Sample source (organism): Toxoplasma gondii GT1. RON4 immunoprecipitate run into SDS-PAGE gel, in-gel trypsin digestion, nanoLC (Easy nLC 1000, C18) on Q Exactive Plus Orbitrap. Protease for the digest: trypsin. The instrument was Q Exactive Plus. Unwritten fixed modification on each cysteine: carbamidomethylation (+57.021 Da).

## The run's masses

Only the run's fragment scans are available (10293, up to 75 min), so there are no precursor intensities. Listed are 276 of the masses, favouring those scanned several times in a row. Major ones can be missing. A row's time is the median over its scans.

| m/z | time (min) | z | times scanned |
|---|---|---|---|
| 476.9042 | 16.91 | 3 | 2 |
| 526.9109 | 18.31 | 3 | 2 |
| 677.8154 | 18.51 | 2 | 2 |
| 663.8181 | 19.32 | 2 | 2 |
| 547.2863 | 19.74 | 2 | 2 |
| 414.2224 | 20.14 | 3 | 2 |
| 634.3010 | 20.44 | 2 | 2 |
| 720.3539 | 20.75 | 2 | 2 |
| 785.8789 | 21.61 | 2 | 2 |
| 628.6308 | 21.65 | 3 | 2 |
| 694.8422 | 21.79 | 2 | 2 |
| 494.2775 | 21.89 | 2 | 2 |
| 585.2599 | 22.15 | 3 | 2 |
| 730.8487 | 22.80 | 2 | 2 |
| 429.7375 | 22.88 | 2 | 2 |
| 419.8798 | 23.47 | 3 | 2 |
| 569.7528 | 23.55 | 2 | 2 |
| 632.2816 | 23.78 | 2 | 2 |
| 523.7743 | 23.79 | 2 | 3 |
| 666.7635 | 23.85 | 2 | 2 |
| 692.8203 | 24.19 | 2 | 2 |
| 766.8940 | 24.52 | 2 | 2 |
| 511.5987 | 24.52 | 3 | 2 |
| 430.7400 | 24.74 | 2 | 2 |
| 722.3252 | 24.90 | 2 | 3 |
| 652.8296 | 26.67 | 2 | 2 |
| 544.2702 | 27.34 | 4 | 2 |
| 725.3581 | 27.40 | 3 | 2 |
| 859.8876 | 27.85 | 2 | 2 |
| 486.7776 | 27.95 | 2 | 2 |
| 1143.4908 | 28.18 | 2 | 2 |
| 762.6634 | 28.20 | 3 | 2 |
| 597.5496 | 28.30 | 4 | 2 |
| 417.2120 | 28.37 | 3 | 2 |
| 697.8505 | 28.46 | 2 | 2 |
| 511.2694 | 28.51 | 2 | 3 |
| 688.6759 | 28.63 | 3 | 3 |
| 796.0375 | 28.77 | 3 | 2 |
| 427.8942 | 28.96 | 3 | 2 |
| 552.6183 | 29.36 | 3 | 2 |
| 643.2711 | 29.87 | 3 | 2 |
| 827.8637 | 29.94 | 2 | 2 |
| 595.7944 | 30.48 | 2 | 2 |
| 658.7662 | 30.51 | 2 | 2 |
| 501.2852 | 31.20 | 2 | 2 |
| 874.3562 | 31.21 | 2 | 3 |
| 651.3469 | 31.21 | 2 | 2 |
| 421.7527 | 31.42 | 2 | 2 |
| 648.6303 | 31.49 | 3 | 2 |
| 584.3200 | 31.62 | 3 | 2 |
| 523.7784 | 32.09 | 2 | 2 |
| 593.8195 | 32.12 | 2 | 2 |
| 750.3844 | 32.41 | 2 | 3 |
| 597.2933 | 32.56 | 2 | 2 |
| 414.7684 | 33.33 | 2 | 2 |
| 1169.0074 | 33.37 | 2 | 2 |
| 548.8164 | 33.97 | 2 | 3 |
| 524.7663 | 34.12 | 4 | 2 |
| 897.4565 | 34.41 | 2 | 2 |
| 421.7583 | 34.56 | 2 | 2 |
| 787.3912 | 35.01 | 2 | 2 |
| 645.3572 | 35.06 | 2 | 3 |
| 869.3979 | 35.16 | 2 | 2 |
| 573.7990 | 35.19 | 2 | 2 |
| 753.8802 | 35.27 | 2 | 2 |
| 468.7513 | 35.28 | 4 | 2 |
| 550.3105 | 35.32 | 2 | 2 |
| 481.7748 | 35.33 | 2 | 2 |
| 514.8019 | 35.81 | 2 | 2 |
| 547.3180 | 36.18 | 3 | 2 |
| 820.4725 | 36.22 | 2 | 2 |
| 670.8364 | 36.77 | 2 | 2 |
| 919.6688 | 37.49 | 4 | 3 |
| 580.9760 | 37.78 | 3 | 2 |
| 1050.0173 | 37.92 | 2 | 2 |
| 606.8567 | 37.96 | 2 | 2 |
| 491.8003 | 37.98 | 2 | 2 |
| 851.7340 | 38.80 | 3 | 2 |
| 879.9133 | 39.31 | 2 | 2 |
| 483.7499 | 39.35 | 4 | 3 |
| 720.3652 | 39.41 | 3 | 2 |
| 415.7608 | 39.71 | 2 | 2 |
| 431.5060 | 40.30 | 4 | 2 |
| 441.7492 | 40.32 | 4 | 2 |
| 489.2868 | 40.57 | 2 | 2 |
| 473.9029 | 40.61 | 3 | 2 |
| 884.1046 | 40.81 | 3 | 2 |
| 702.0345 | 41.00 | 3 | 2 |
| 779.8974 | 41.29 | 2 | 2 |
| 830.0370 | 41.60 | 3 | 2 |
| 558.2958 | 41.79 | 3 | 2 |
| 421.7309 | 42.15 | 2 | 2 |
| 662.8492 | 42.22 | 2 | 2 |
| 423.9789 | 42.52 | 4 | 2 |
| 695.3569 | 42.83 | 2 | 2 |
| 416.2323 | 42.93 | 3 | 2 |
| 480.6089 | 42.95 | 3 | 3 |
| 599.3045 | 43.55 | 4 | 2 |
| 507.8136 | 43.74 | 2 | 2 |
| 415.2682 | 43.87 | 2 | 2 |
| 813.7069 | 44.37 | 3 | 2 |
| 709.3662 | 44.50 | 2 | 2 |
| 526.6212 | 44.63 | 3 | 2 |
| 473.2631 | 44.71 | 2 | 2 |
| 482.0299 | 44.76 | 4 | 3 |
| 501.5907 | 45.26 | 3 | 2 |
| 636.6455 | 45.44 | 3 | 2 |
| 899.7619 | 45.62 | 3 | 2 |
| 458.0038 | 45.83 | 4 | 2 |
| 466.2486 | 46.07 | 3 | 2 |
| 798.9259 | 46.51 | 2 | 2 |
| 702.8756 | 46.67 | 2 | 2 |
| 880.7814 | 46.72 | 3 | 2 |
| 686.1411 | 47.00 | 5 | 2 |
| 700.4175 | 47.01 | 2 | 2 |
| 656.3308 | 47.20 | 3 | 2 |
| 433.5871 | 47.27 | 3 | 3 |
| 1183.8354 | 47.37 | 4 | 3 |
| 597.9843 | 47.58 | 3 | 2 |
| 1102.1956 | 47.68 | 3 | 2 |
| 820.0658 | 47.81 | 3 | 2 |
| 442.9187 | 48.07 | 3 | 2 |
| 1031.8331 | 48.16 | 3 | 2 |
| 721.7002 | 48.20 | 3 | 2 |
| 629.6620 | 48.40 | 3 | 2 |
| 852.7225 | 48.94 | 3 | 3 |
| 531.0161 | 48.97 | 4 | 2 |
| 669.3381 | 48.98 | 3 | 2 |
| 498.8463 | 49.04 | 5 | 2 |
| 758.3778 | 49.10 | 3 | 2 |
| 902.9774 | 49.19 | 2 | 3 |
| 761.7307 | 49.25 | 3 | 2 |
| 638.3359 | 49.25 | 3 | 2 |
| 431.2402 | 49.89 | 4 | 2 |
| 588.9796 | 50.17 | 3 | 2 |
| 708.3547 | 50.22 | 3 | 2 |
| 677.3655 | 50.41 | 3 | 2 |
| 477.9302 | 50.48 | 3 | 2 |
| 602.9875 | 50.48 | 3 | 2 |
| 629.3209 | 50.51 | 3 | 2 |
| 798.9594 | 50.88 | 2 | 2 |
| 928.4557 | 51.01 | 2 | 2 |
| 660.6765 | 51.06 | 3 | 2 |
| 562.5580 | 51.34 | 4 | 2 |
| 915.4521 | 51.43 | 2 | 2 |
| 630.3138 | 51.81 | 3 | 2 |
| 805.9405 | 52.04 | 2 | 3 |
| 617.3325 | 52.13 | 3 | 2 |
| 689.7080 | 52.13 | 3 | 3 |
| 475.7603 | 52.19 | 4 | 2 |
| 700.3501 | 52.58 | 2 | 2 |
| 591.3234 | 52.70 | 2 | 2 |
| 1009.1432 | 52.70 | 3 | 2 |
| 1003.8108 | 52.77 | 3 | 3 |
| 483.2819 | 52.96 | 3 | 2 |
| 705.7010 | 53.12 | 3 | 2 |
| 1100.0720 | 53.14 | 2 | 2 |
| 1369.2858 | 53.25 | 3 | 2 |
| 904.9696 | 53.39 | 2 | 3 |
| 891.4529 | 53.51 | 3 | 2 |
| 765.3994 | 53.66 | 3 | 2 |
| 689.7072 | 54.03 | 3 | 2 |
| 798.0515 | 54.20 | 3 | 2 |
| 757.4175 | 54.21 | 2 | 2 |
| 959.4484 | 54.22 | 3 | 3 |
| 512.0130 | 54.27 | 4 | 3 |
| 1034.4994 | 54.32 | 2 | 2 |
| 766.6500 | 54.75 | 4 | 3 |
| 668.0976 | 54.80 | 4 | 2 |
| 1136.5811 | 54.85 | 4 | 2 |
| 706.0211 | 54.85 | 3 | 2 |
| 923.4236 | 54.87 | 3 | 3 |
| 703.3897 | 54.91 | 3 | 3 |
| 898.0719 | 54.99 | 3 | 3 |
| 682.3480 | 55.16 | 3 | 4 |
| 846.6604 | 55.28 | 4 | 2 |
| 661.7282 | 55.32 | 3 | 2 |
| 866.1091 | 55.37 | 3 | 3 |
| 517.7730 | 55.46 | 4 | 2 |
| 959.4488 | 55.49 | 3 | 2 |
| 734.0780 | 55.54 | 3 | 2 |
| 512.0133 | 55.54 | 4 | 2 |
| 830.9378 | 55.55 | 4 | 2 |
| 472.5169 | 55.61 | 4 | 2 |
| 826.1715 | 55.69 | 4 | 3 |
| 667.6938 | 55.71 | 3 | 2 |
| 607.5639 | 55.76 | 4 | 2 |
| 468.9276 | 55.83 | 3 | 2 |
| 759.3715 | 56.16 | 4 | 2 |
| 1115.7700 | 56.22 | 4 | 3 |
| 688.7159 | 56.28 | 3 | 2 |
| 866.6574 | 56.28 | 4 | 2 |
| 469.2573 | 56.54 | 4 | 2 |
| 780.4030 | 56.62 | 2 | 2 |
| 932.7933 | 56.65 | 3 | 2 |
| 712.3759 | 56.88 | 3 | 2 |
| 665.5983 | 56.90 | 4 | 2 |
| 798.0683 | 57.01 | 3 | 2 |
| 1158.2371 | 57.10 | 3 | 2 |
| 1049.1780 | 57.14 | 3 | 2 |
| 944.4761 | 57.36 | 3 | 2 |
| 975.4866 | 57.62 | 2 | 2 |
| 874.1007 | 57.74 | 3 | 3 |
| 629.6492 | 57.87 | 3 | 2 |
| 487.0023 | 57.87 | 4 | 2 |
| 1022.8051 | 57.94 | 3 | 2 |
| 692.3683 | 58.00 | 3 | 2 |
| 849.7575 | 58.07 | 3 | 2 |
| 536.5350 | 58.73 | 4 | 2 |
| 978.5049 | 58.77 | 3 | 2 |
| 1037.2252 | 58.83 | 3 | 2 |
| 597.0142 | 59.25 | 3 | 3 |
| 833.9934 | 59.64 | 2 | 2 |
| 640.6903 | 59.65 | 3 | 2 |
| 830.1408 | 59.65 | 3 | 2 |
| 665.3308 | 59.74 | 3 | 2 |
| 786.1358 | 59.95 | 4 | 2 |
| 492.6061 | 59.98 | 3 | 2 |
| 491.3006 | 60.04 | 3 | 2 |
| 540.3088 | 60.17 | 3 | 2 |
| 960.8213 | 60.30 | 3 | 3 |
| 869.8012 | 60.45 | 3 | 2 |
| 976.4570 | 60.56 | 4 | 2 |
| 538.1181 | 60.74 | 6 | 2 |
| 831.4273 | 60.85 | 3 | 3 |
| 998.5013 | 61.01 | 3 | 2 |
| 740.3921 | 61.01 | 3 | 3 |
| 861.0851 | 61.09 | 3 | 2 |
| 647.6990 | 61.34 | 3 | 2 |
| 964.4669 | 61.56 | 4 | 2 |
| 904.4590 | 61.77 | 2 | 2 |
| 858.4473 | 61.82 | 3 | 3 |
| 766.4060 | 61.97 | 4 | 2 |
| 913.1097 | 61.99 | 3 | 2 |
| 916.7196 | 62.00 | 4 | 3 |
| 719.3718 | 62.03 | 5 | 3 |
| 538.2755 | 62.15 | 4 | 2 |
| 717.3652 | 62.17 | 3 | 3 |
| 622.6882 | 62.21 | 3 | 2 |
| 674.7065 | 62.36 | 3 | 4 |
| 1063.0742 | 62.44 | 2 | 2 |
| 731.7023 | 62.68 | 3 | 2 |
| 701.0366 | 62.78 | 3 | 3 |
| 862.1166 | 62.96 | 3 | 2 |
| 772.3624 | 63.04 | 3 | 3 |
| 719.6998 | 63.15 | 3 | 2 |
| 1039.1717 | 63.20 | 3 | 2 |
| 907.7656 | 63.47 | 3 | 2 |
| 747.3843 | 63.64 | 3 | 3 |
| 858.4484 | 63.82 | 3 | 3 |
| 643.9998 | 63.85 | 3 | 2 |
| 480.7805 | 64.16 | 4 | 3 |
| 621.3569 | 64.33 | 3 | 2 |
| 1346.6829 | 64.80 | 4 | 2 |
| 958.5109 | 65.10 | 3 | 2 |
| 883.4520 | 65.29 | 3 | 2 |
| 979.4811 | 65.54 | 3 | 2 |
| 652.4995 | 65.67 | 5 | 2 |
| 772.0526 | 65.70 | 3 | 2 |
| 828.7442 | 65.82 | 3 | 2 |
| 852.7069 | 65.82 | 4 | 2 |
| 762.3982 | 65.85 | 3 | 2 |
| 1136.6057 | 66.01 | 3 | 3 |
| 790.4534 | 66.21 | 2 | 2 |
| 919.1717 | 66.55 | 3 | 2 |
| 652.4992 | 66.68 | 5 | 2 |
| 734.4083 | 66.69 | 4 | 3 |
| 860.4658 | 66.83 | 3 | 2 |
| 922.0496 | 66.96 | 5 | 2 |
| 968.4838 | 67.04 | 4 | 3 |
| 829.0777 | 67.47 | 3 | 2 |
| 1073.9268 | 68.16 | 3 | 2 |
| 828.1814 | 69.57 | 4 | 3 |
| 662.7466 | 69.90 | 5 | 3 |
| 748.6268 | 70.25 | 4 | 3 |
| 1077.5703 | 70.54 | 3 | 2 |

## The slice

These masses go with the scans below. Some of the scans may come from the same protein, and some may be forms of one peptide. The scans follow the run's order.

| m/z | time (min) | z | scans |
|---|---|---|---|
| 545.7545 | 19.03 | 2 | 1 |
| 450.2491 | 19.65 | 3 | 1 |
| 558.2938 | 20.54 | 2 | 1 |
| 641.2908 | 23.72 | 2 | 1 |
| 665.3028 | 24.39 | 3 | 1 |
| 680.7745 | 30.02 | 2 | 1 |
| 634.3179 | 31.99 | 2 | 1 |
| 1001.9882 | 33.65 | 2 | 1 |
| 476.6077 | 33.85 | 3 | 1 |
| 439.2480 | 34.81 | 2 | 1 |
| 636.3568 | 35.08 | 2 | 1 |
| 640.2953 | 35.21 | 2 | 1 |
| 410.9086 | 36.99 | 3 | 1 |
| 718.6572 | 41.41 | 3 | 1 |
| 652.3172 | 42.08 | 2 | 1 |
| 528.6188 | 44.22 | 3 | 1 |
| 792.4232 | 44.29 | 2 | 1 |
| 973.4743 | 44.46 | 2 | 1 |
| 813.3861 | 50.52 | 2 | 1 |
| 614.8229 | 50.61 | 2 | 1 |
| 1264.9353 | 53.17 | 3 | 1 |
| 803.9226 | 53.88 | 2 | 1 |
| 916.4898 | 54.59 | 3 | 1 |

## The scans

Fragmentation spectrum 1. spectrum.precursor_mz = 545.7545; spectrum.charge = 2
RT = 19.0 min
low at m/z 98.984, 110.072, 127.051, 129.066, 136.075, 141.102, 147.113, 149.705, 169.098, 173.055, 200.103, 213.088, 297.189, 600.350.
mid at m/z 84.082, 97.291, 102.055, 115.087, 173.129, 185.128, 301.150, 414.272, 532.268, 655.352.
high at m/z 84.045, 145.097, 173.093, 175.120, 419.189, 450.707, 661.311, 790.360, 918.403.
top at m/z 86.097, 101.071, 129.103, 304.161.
Interpreted peaks: y1 +R = 175.120, y2 +E = 304.161, y3 +D = 419.189, y4 +I = 532.268, y5 +E = 661.311, y6 +E = 790.360, y7 +Q = 918.403, b2 +TA = 173.093, b3 +Q = 301.150, y7-H2O++ = 450.707, a2 = 145.097, internal AQ = 200.103, E-H2O immonium = 84.045, L/I immonium = 86.097, Q immonium = 101.071, E immonium = 102.055
Suggested sequence: TAQEEIDER
Assignment confidence: 99%

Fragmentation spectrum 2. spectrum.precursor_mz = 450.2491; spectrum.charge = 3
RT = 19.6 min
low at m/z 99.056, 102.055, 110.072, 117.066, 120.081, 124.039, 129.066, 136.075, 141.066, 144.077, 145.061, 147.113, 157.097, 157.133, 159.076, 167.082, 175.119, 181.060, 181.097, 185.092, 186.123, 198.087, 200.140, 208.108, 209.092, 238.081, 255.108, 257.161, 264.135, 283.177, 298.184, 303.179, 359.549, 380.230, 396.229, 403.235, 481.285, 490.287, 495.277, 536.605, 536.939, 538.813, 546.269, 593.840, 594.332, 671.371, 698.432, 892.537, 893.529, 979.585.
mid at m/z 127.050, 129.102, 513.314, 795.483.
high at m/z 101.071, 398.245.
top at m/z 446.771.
Interpreted peaks: y1 +R = 175.119, y2 +Q = 303.179, y4 +PL = 513.314, y4++ = 257.161, y6 +GK = 698.432, y7 +P = 795.483, y7++ = 398.245, y8 +P = 892.537, y8++ = 446.771, y9++ +S = 490.287, y10++ +P = 538.813, b2 +GS = 145.061, y9-H2O++ = 481.285, y11-H2O++ = 593.840, y11-NH3++ = 594.332, b2-H2O = 127.050, b3-H2O = 255.108, a2 = 117.066, internal PS-CO = 157.097, internal PS-H2O = 167.082, internal PS = 185.092, internal GK = 186.123, internal PGK = 283.177, internal PPGK = 380.230, Q immonium = 101.071
Suggested sequence: GSQPSPPGKPLQR
Assignment confidence: 99%

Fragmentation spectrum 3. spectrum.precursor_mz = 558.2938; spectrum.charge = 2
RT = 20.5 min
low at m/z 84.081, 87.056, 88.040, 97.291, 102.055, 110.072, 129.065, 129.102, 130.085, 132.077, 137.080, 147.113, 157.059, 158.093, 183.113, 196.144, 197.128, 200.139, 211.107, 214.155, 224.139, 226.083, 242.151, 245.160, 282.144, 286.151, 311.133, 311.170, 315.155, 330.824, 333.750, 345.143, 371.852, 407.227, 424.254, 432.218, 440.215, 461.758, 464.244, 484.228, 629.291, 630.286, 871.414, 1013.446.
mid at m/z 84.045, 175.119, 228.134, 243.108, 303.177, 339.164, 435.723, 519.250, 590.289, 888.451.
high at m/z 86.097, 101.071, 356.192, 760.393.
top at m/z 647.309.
Interpreted peaks: y1 +R = 175.119, y2 +Q = 303.177, y3 +E = 432.218, y4 +S = 519.250, y5 +A = 590.289, y6 +G = 647.309, y7 +L = 760.393, y8 +Q = 888.451, b2 +LN = 228.134, b3 +Q = 356.192, y1-NH3 = 158.093, y2-NH3 = 286.151, y6-NH3 = 630.286, y6-H2O++ = 315.155, y8-H2O++ = 435.723, b2-NH3 = 211.107, b3-NH3 = 339.164, a2 = 200.139, internal GA = 129.065, internal QL-CO = 214.155, internal QL = 242.151, internal NQ = 243.108, E-H2O immonium = 84.045, L/I immonium = 86.097, N immonium = 87.056, Q immonium = 101.071, E immonium = 102.055
Suggested sequence: LNQLGASEQR
Assignment confidence: 99%

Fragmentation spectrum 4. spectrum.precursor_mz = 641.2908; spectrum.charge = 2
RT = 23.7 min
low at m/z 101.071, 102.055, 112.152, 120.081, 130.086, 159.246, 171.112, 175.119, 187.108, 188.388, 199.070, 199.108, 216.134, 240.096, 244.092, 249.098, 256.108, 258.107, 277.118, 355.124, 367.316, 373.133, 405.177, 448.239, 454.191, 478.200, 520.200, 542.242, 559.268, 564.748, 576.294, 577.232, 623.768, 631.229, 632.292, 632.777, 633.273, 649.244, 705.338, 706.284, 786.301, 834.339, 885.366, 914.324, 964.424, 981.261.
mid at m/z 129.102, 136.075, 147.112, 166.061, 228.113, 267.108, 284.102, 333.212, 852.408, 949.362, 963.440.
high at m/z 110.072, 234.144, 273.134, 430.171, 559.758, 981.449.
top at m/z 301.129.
Interpreted peaks: y1 +K = 147.112, y2 +S = 234.144, y3 +V = 333.212, y4 +D = 448.239, y5 +Q = 576.294, y6 +E = 705.338, y7 +F = 852.408, y8 +E = 981.449, y9++ +H = 559.758, b2 +YH = 301.129, b3 +E = 430.171, b5 +FE = 706.284, b6 +Q = 834.339, b7 +D = 949.362, y1-H2O = 129.102, y1-NH3 = 130.086, y2-H2O = 216.134, y5-NH3 = 559.268, y8-H2O = 963.440, y8-NH3 = 964.424, a2 = 273.134, prec-NH3++ = 632.777, internal VS = 187.108, internal EQ-H2O = 240.096, internal QD = 244.092, internal HE-H2O = 249.098, internal EQ = 258.107, internal HE = 267.108, internal EF = 277.118, internal EQD-H2O = 355.124, internal EQD = 373.133, internal FEQ = 405.177, internal FEQD = 520.200, Q immonium = 101.071, E immonium = 102.055, H immonium = 110.072, F immonium = 120.081, Y immonium = 136.075, prec-NH3++ 13C = 633.273
Suggested sequence: YHEFEQDVSK
Assignment confidence: 99%

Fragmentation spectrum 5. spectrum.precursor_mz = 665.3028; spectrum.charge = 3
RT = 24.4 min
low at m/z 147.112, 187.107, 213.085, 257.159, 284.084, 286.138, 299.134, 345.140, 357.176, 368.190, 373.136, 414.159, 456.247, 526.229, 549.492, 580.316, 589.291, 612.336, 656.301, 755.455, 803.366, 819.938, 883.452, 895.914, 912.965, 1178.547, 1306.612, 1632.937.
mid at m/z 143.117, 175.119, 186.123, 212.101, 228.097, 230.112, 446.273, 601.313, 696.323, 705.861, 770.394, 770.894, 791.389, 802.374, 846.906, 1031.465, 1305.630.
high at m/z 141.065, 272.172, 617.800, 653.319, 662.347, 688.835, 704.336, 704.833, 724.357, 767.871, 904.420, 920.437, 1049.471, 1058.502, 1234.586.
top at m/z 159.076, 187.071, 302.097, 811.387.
Interpreted peaks: y1 +R = 175.119, y4 +SLA = 446.273, y6 +SE = 662.347, y7 +E = 791.389, y8 +E = 920.437, y9 +E = 1049.471, y10++ +K = 589.291, y11 +G = 1234.586, y11++ = 617.800, y12 +A = 1305.630, y12++ = 653.319, y13++ +A = 688.835, y14++ +A = 724.357, y15++ +S = 767.871, y16++ +S = 811.387, y17++ +A = 846.906, y18++ +D = 904.420, b2 +GE = 187.071, b3 +D = 302.097, b4 +A = 373.136, y9-H2O = 1031.465, y18-NH3++ = 895.914, b3-H2O = 284.084, a2 = 159.076, a4 = 345.140, internal GK = 186.123, internal SAA-H2O = 212.101, internal SAA = 230.112, internal AGK = 257.159
Suggested sequence: GEDASSAAAGKEEESESLAR
Assignment confidence: 99%

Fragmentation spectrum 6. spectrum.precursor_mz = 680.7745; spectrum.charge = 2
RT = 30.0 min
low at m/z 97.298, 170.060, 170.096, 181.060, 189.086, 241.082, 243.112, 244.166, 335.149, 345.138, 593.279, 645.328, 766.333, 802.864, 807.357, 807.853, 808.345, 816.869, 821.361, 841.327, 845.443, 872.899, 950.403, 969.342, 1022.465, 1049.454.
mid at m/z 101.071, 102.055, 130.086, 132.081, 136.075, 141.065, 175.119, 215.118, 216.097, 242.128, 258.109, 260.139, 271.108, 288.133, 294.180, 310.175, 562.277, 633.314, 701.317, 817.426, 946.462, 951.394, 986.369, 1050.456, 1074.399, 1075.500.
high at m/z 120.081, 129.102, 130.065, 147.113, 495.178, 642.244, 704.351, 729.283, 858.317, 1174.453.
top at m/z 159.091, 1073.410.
Interpreted peaks: y1 +R = 175.119, y2 +C = 335.149, y3 +C = 495.178, y4 +F = 642.244, y5 +S = 729.283, y6 +E = 858.317, y7 +Q = 986.369, y8 +S = 1073.410, y9 +T = 1174.453, b2 +WT = 288.133, y7-NH3 = 969.342, a2 = 260.139, internal TS = 189.086, internal SQ = 216.097, internal QE = 258.109, internal SQE = 345.138, Q immonium = 101.071, E immonium = 102.055, F immonium = 120.081, W immonium = 159.091
Suggested sequence: WTSQESFCCR
Assignment confidence: 99%
Another precursor seems to contribute: GTQEELAAMQQR [z=2] - y4 = 562.277, y5 = 633.314, y6 = 704.351, y7 = 817.426

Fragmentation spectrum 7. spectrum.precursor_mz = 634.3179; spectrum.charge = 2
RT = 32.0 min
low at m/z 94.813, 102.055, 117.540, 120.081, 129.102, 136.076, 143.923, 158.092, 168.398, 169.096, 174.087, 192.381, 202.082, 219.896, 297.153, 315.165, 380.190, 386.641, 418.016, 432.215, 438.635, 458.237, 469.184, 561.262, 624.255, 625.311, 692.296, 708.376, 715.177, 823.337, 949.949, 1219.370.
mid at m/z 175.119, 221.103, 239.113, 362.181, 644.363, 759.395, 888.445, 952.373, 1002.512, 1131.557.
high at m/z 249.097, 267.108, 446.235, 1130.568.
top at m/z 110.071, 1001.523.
Interpreted peaks: y1 +R = 175.119, y3 +QE = 432.215, y5 +LV = 644.363, y6 +D = 759.395, y7 +E = 888.445, y8 +L = 1001.523, y9 +E = 1130.568, b2 +HE = 267.108, b3 +L = 380.190, b5 +ED = 624.255, y1-NH3 = 158.092, b2-H2O = 249.097, b3-H2O = 362.181, a2 = 239.113, prec-H2O++ = 625.311, E immonium = 102.055, H immonium = 110.071
Suggested sequence: HELEDLVQER
Assignment confidence: 99%

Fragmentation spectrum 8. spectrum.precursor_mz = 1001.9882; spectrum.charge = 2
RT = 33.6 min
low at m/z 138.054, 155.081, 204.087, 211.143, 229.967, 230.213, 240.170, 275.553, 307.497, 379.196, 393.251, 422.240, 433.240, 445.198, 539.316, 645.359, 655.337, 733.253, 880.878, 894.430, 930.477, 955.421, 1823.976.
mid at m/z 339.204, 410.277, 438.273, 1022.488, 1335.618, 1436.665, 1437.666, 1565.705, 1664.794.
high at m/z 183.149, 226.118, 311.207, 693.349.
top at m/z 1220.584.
Interpreted peaks: y4 = 433.240, y6 +PY = 693.349, y8 +SN = 894.430, y10 +GA = 1022.488, y12 +PT = 1220.584, y13 +D = 1335.618, y14 +T = 1436.665, y15 +E = 1565.705, b3 +AGP = 226.118, b4 +I = 339.204, b5 +V = 438.273, a4 = 311.207, a5 = 410.277, internal GP = 155.081, internal PI-CO = 183.149, internal PI = 211.143, y14 13C = 1437.666
Suggested sequence: AGPIVETDPTGASNPYGQTK
Assignment confidence: 99%

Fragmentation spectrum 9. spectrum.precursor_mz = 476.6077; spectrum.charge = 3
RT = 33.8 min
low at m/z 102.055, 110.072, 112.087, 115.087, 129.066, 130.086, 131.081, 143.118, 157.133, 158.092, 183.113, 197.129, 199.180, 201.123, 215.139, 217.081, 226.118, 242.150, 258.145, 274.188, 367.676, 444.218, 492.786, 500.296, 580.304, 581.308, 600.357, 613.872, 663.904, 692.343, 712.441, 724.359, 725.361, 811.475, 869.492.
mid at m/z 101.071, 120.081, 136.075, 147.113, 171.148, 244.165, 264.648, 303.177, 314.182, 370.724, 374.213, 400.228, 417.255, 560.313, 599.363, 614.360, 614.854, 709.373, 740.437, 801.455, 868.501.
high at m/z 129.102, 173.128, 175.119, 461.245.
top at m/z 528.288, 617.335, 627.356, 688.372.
Interpreted peaks: y1 +R = 175.119, y3 +GA = 303.177, y4 +A = 374.213, y5 +S = 461.245, y6 +V = 560.313, y7 +G = 617.335, y8 +A = 688.372, y9 +L = 801.455, b4 = 400.228, b5 +Q = 528.288, b5++ = 264.648, b6 +V = 627.356, b6++ = 314.182, b7 +L = 740.437, b7++ = 370.724, b8 +A = 811.475, b9 +G = 868.501, y1-NH3 = 158.092, y5-NH3 = 444.218, a5 = 500.296, a6 = 599.363, a7 = 712.441, internal AG = 129.066, internal LAG = 242.150, internal VSA = 258.145, Q immonium = 101.071, R-NH3 immonium = 112.087
Suggested sequence: RTAAQVLAGVSAGAR
Assignment confidence: 99%

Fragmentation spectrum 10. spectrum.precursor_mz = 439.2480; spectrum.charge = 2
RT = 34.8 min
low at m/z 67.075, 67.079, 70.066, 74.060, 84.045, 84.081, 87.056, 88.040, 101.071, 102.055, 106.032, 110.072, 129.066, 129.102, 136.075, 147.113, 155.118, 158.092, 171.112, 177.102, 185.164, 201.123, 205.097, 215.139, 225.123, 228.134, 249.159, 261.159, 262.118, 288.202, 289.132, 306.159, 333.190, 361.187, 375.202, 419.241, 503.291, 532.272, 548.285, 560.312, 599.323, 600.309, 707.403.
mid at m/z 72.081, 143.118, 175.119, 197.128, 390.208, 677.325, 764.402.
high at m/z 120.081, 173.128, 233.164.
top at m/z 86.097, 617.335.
Interpreted peaks: y1 +R = 175.119, y3 +SA = 333.190, y4 +G = 390.208, y5 +L = 503.291, y6 +G = 560.312, y7 +G = 617.335, y8 +F = 764.402, b2 +LF = 261.159, b4 +GG = 375.202, y1-NH3 = 158.092, y7-H2O = 599.323, y7-NH3 = 600.309, a2 = 233.164, internal GL-CO = 143.118, internal GL = 171.112, internal FG-CO = 177.102, internal FG = 205.097, internal GGL = 228.134, internal FGG = 262.118, L/I immonium = 86.097, F immonium = 120.081
Suggested sequence: LFGGLGSAR
Assignment confidence: 99%

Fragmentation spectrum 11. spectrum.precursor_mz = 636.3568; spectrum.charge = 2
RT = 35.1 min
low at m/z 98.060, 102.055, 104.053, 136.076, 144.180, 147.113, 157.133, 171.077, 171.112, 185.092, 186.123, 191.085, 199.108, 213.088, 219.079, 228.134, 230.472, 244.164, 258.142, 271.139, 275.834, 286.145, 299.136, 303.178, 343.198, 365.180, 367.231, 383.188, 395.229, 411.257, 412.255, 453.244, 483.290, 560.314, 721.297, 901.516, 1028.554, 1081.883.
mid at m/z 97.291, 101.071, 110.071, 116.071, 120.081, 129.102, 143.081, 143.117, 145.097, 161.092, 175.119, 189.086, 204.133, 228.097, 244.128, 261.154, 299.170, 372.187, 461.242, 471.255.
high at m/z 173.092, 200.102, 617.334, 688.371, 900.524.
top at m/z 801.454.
Against scan 9, this peptide measures about 156.10 Da lighter. The peaks in common include scan 9's y1, y3, y5, y6, y7, y8 and y9. Shifted by that mass: scan 9's b4 to 244.128 (b3 here), b5 to 372.187 (b4 here), b6 to 471.255 (b5 here).
Interpreted peaks: y1 +R = 175.119, y3 +GA = 303.178, y5 +SA = 461.242, y6 +V = 560.314, y7 +G = 617.334, y8 +A = 688.371, y9 +L = 801.454, y10 +V = 900.524, b2 +TA = 173.092, b3 +A = 244.128, b4 +Q = 372.187, b5 +V = 471.255, b5-H2O = 453.244, a2 = 145.097, internal AA = 143.081, internal AQ = 200.102, internal QV = 228.134, internal VSA = 258.142, internal AAQ = 271.139, internal AQV = 299.170, internal AQVL = 412.255, Q immonium = 101.071
Suggested sequence: TAAQVLAGVSAGAR
Assignment confidence: 99%

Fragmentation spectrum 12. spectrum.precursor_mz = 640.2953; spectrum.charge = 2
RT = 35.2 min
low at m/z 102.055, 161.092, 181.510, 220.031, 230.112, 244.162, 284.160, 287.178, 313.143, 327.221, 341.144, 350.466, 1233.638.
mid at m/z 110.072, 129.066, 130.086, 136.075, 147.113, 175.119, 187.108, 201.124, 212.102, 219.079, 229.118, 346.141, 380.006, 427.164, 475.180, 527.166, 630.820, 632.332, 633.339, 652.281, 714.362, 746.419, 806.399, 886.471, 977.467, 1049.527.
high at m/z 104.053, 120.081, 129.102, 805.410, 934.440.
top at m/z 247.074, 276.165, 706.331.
Interpreted peaks: y1 +R = 175.119, y2 +T = 276.165, y6 = 706.331, y7 +V = 805.410, y8 +E = 934.440, b2 +MD = 247.074, b3 +V = 346.141, b4 +E = 475.180, a2 = 219.079, internal VS = 187.108, internal VE-CO = 201.124, internal VE = 229.118, E immonium = 102.055, M immonium = 104.053
Suggested sequence: MDVEVSDIDTR
Assignment confidence: 99%

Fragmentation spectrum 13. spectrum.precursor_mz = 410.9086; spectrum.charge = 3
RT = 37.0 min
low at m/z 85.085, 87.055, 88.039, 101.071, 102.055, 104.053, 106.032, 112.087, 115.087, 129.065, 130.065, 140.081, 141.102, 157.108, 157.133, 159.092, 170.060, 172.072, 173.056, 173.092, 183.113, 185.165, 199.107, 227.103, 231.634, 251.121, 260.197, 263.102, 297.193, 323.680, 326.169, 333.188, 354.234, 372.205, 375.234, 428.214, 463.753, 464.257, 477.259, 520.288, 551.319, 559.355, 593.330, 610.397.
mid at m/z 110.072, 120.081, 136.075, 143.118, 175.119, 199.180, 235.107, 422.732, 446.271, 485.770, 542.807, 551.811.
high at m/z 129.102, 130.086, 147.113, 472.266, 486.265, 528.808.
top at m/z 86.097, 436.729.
Interpreted peaks: y1 +K = 147.113, y2 +L = 260.197, b4++ = 323.680, b5++ +P = 372.205, b6++ +E = 436.729, b7++ +V = 486.265, b8++ +L = 542.807, y1-H2O = 129.102, y1-NH3 = 130.086, y8-H2O++ = 528.808, b6-NH3++ = 428.214, b7-H2O++ = 477.259, internal PE-CO = 199.107, internal PE = 227.103, internal PEV = 326.169, L/I immonium = 86.097, E immonium = 102.055, R-NH3 immonium = 112.087, F immonium = 120.081, W immonium = 159.092
Suggested sequence: RFWRPEVLK
Assignment confidence: 80%

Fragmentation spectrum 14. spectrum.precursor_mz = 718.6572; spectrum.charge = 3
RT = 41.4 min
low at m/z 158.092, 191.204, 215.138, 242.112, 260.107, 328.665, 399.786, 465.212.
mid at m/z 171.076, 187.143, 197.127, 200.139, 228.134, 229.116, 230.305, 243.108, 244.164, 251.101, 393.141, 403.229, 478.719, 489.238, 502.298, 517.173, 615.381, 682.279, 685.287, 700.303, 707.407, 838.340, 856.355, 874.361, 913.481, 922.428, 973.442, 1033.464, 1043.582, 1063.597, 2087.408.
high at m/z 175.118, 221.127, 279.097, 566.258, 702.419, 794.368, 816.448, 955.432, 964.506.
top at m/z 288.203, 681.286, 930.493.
Interpreted peaks: y4 = 465.212, y5 +T = 566.258, y6 +D = 681.286, y7 +I = 794.368, y8 +Q = 922.428, b6 = 700.303, b8 +SS = 874.361, b9 +V = 973.442, y2-H2O = 200.139, y9-NH3 = 1033.464, b8-H2O = 856.355, b9-H2O = 955.432
Suggested sequence: NFHTEASSVMQQIDTCSAK
Assignment confidence: 90%

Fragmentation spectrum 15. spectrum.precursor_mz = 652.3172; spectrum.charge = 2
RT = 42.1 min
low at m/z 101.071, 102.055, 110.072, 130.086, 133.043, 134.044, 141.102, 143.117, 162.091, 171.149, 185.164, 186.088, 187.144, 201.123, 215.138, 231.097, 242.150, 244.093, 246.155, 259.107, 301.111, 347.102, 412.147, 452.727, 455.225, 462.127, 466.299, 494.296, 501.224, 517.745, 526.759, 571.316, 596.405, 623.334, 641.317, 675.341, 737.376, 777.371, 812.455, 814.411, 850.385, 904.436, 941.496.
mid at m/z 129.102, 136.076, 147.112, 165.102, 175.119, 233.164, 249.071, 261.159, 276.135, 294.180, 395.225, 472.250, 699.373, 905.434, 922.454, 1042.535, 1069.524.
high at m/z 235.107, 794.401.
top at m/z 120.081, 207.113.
Interpreted peaks: y1 +K = 147.112, y2 +F = 294.180, y3 +T = 395.225, y4 +V = 494.296, y5 +E = 623.334, y6 +N = 737.376, y7 +G = 794.401, y8 +Q = 922.454, y9 +F = 1069.524, b2 +SF = 235.107, y1-H2O = 129.102, y1-NH3 = 130.086, y7-NH3 = 777.371, y8-H2O = 904.436, y8-NH3 = 905.434, y8-H2O++ = 452.727, y9-NH3++ = 526.759, a2 = 207.113, internal QG = 186.088, internal VT = 201.123, internal NE = 244.093, internal FQ = 276.135, internal GNE = 301.111, Q immonium = 101.071, E immonium = 102.055, F immonium = 120.081
Suggested sequence: SFFQGNEVTFK
Assignment confidence: 99%

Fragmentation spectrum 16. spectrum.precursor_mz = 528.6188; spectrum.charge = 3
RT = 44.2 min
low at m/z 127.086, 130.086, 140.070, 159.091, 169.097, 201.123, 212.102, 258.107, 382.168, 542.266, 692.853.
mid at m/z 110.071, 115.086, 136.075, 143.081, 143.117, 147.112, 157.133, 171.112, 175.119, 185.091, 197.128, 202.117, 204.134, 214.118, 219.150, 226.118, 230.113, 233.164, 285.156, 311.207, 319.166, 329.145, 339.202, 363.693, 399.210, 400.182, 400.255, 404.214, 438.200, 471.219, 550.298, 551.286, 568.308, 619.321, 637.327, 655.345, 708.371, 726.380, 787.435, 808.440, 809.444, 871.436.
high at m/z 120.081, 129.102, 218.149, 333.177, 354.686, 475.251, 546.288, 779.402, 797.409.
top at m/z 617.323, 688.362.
Interpreted peaks: y1 +K = 147.112, y2 +A = 218.149, y3 +D = 333.177, y4 +A = 404.214, y5 +A = 475.251, y6 +A = 546.288, y7 +A = 617.323, y8 +A = 688.362, y9 +V = 787.435, b2 +QT = 230.113, b6 = 568.308, b7 +S = 655.345, b8 +A = 726.380, b9 +A = 797.409, y1-H2O = 129.102, y1-NH3 = 130.086, y2-NH3 = 201.123, b2-H2O = 212.102, b5-NH3 = 438.200, b6-H2O = 550.298, b6-NH3 = 551.286, b7-H2O = 637.327, b8-H2O = 708.371, b9-H2O = 779.402, a2 = 202.117, internal AA-CO = 115.086, internal AA = 143.081, internal GL-CO = 143.117, internal PA = 169.097, internal GL = 171.112, internal AAA = 214.118, internal PAG = 226.118, internal AAD = 258.107, internal AAAA = 285.156, internal AAAD = 329.145, internal PAGL = 339.202
Suggested sequence: QTPAGLSAAVAAAAADAK
Assignment confidence: 99%

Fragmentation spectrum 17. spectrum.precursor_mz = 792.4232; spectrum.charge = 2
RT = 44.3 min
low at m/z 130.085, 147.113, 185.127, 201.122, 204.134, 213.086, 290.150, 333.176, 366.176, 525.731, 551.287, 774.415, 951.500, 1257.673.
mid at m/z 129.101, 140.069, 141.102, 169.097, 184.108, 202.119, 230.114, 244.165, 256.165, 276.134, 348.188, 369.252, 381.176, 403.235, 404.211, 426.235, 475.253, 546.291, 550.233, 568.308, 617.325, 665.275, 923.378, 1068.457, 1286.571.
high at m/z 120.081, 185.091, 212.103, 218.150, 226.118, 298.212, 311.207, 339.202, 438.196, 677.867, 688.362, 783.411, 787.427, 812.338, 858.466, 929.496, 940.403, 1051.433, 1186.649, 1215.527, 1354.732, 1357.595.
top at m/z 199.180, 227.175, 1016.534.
The same neutral mass as scan 16, at another charge and at about the same time. The peaks in common include that scan's y2, y3, y4, y5, y6, y7, y8 and y9.
Interpreted peaks: y1 +K = 147.113, y2 +A = 218.150, y3 +D = 333.176, y4 +A = 404.211, y5 +A = 475.253, y6 +A = 546.291, y7 +A = 617.325, y8 +A = 688.362, y9 +V = 787.427, y10 +A = 858.466, y11 +A = 929.496, y12 +S = 1016.534, y14 +GL = 1186.649, y15 +A = 1257.673, y16 +P = 1354.732, y16++ = 677.867, b2 +QT = 230.114, b6 = 568.308, y1-H2O = 129.101, y1-NH3 = 130.085, y2-NH3 = 201.122, b2-H2O = 212.103, b2-NH3 = 213.086, b4-NH3 = 381.176, b5-NH3 = 438.196, b6-NH3 = 551.287, a2 = 202.119, prec-H2O++ = 783.411, internal PA-CO = 141.102, internal PA = 169.097, internal PAG = 226.118, internal PAGL = 339.202, internal PAGLS = 426.235
Suggested sequence: QTPAGLSAAVAAAAADAK
Assignment confidence: 99%
Another precursor seems to contribute: LLAAFQQFDSDGSGK [z=2] - y2 = 204.134, b2 = 227.175, b3 = 298.212, y4 = 348.188, b4 = 369.252, y7 = 665.275, y8 = 812.338, y9 = 940.403, y10 = 1068.457, y11 = 1215.527, y12 = 1286.571, y13 = 1357.595

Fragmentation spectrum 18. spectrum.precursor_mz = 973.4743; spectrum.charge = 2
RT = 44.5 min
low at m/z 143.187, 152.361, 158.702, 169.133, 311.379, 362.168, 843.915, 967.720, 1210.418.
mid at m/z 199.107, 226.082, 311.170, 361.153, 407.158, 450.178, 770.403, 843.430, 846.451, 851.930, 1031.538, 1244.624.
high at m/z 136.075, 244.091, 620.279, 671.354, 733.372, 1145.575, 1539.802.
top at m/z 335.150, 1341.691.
Interpreted peaks: y2 +CR = 335.150, y3 +D = 450.178, y5 +GI = 620.279, y6 +L = 733.372, y7 +L = 846.451, y9 +GQ = 1031.538, y10 +N = 1145.575, y11 +V = 1244.624, y12 +P = 1341.691, y12++ = 671.354, y14 +PT = 1539.802, y14++ = 770.403, y15++ +Y = 851.930, b2 +EN = 244.091, b3 +Y = 407.158, y15-NH3++ = 843.430, b2-H2O = 226.082, internal PT = 199.107, internal PVN = 311.170, Y immonium = 136.075
Suggested sequence: ENYPTPVNGQLLGIDCR
Assignment confidence: 99%

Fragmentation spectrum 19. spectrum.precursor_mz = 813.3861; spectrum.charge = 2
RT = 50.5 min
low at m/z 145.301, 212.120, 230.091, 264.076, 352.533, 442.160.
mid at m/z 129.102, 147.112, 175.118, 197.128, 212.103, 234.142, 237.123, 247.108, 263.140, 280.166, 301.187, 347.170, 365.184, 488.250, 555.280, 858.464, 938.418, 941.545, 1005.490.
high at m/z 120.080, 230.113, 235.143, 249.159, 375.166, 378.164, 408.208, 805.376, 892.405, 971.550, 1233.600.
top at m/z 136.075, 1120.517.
Interpreted peaks: y1 +K = 147.112, y2 +S = 234.142, y4 +SS = 408.208, y5 +F = 555.280, y7 +SY = 805.376, y8 +S = 892.405, y9 +L = 1005.490, y10 +D = 1120.517, y11 +I = 1233.600, b3 +GAT = 230.113, y1-H2O = 129.102, b3-H2O = 212.103, b4-H2O = 375.166, b5-H2O = 488.250, F immonium = 120.080, Y immonium = 136.075
Suggested sequence: GATYIDLSSYFSSSK
Assignment confidence: 99%

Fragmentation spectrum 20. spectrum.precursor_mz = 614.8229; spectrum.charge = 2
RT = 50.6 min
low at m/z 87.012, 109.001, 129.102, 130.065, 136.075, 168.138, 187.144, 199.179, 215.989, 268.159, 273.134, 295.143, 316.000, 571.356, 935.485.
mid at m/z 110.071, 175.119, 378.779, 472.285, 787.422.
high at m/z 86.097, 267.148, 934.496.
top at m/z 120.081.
Interpreted peaks: y1 +R = 175.119, y4 +PSL = 472.285, y5 +V = 571.356, y7 +SE = 787.422, y8 +F = 934.496, b2 +FF = 295.143, a2 = 267.148, L/I immonium = 86.097, F immonium = 120.081
Suggested sequence: FFFSEVPSLR
Assignment confidence: 99%

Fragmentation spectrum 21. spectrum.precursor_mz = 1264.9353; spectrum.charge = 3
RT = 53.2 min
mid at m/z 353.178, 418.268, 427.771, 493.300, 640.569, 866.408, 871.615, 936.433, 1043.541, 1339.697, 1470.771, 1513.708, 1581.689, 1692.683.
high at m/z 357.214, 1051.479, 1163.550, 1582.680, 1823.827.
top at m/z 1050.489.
Interpreted peaks: y4 = 418.268, y9 = 936.433, y10 +N = 1050.489, y11 +I = 1163.550, y14 +CEE = 1581.689, b3 +KID = 357.214, b33++ = 1823.827, y14 13C = 1582.680
Suggested sequence: KIDPPSQLNTLMMSSQAQLQCEEINAACSETLGK
Assignment confidence: 60%

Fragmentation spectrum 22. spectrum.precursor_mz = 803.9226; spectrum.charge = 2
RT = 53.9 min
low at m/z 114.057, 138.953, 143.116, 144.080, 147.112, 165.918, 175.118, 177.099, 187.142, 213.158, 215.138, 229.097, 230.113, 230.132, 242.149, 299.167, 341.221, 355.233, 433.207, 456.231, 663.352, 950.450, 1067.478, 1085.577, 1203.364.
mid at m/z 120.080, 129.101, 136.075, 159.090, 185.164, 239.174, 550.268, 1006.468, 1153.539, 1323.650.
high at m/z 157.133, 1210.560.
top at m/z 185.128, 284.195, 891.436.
Interpreted peaks: y1 +K = 147.112, y5 = 550.268, y6 +L = 663.352, y8 +PM = 891.436, y9 +D = 1006.468, y10 +F = 1153.539, y11 +G = 1210.560, y12 +L = 1323.650, b2 +AI = 185.128, b3 +V = 284.195, y1-H2O = 129.101, a2 = 157.133, internal IV-CO = 185.164, internal IV = 213.158, internal LGFD = 433.207, internal PMLN = 456.231, F immonium = 120.080
Suggested sequence: AIVLGFDPMLNSMAK
Assignment confidence: 99%

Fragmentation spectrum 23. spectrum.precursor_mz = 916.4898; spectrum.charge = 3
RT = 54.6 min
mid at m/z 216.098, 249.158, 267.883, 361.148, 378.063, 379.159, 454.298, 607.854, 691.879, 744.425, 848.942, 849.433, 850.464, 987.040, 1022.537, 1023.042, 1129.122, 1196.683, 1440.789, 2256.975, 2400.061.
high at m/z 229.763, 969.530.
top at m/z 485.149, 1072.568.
Interpreted peaks: y7 = 744.425, y9 +PQ = 969.530, y11 +VK = 1196.683, y17++ = 848.942, y20++ +AYL = 1022.537, b2 +NT = 216.098, b3 +Y = 379.159, b3-H2O = 361.148, y20++ 13C = 1023.042
Suggested sequence: NTYLLVAYLGEAAGDVKPQPSLAQTK
Assignment confidence: 90%

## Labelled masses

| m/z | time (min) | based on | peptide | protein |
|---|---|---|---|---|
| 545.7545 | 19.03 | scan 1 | TAQEEIDER | Nmda receptor glutamate-binding chain (S7US63) |
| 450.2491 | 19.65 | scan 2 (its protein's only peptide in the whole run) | GSQPSPPGKPLQR | Uncharacterized protein (S7UYC6) (rests on one peptide) |
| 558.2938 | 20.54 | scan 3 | LNQLGASEQR | Microtubule-binding protein (S7V0P7) |
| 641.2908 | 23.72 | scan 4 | YHEFEQDVSK | Eukaryotic translation initiation factor 3 subunit H (S7UZZ8) |
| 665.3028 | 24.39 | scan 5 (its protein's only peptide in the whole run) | GEDASSAAAGKEEESESLAR | Uncharacterized protein (S7UNE9) (rests on one peptide) |
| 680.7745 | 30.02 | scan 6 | WTSQESFCCR | Eukaryotic translation initiation factor 2A (S7UYS4) |
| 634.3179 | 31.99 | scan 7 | HELEDLVQER | Microtubule-binding protein (S7V0P7) |
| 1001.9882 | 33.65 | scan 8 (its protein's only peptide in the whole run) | AGPIVETDPTGASNPYGQTK | UDP-glucose 4-epimerase (S7UWL1) (rests on one peptide) |
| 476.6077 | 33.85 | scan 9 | RTAAQVLAGVSAGAR | Eukaryotic translation initiation factor 3 subunit H (S7UZZ8) |
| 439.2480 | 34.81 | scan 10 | LFGGLGSAR | Microtubule-binding protein (S7V0P7) |
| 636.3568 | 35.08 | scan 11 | TAAQVLAGVSAGAR | Eukaryotic translation initiation factor 3 subunit H (S7UZZ8) |
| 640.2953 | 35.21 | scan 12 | MDVEVSDIDTR | Microtubule-binding protein (S7V0P7) |
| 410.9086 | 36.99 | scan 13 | RFWRPEVLK (uncertain) | Microtubule-binding protein (S7V0P7), if the peptide is right |
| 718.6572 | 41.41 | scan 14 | NFHTEASSVMQQIDTCSAK | Microtubule-binding protein (S7V0P7) |
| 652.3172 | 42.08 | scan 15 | SFFQGNEVTFK | Eukaryotic translation initiation factor 2A (S7UYS4) |
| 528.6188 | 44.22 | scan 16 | QTPAGLSAAVAAAAADAK | Eukaryotic translation initiation factor 3 subunit H (S7UZZ8) |
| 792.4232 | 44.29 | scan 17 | QTPAGLSAAVAAAAADAK | Eukaryotic translation initiation factor 3 subunit H (S7UZZ8) |
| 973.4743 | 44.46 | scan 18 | ENYPTPVNGQLLGIDCR | Eukaryotic translation initiation factor 3 subunit H (S7UZZ8) |
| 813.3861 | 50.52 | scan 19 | GATYIDLSSYFSSSK | Microtubule-binding protein (S7V0P7) |
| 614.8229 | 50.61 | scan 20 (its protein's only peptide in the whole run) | FFFSEVPSLR | AAR2 protein (S7UU15) (rests on one peptide) |
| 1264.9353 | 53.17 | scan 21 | KIDPPSQLNTLMMSSQAQLQCEEINAACSETLGK (uncertain) | Eukaryotic translation initiation factor 3 subunit H (S7UZZ8), if the peptide is right |
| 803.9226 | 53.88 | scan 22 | AIVLGFDPMLNSMAK | Eukaryotic translation initiation factor 3 subunit H (S7UZZ8) |
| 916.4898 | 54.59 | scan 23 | NTYLLVAYLGEAAGDVKPQPSLAQTK | Microtubule-binding protein (S7V0P7) |

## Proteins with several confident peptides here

- Scans 3, 7, 10, 12, 14, 19 and 23: 7 peptides of Microtubule-binding protein (TGGT1_249990, S7V0P7). These scans cover residues 252-270, 285-295, 301-320, 370-384, 430-438 and 563-588 of its 838 residues. Scan 13 may belong here too.
- Scans 4, 9, 11, 16, 17, 18 and 22: 6 peptides of Eukaryotic translation initiation factor 3 subunit H (TGGT1_251500, S7UZZ8). These scans cover residues 229-243, 270-286, 377-391, 407-416 and 583-600 of its 600 residues. Scan 21 may belong here too.
- Scans 6 and 15: 2 peptides of Eukaryotic translation initiation factor 2A (TGGT1_258740, S7UYS4). These scans cover residues 157-166 and 260-270 of its 594 residues.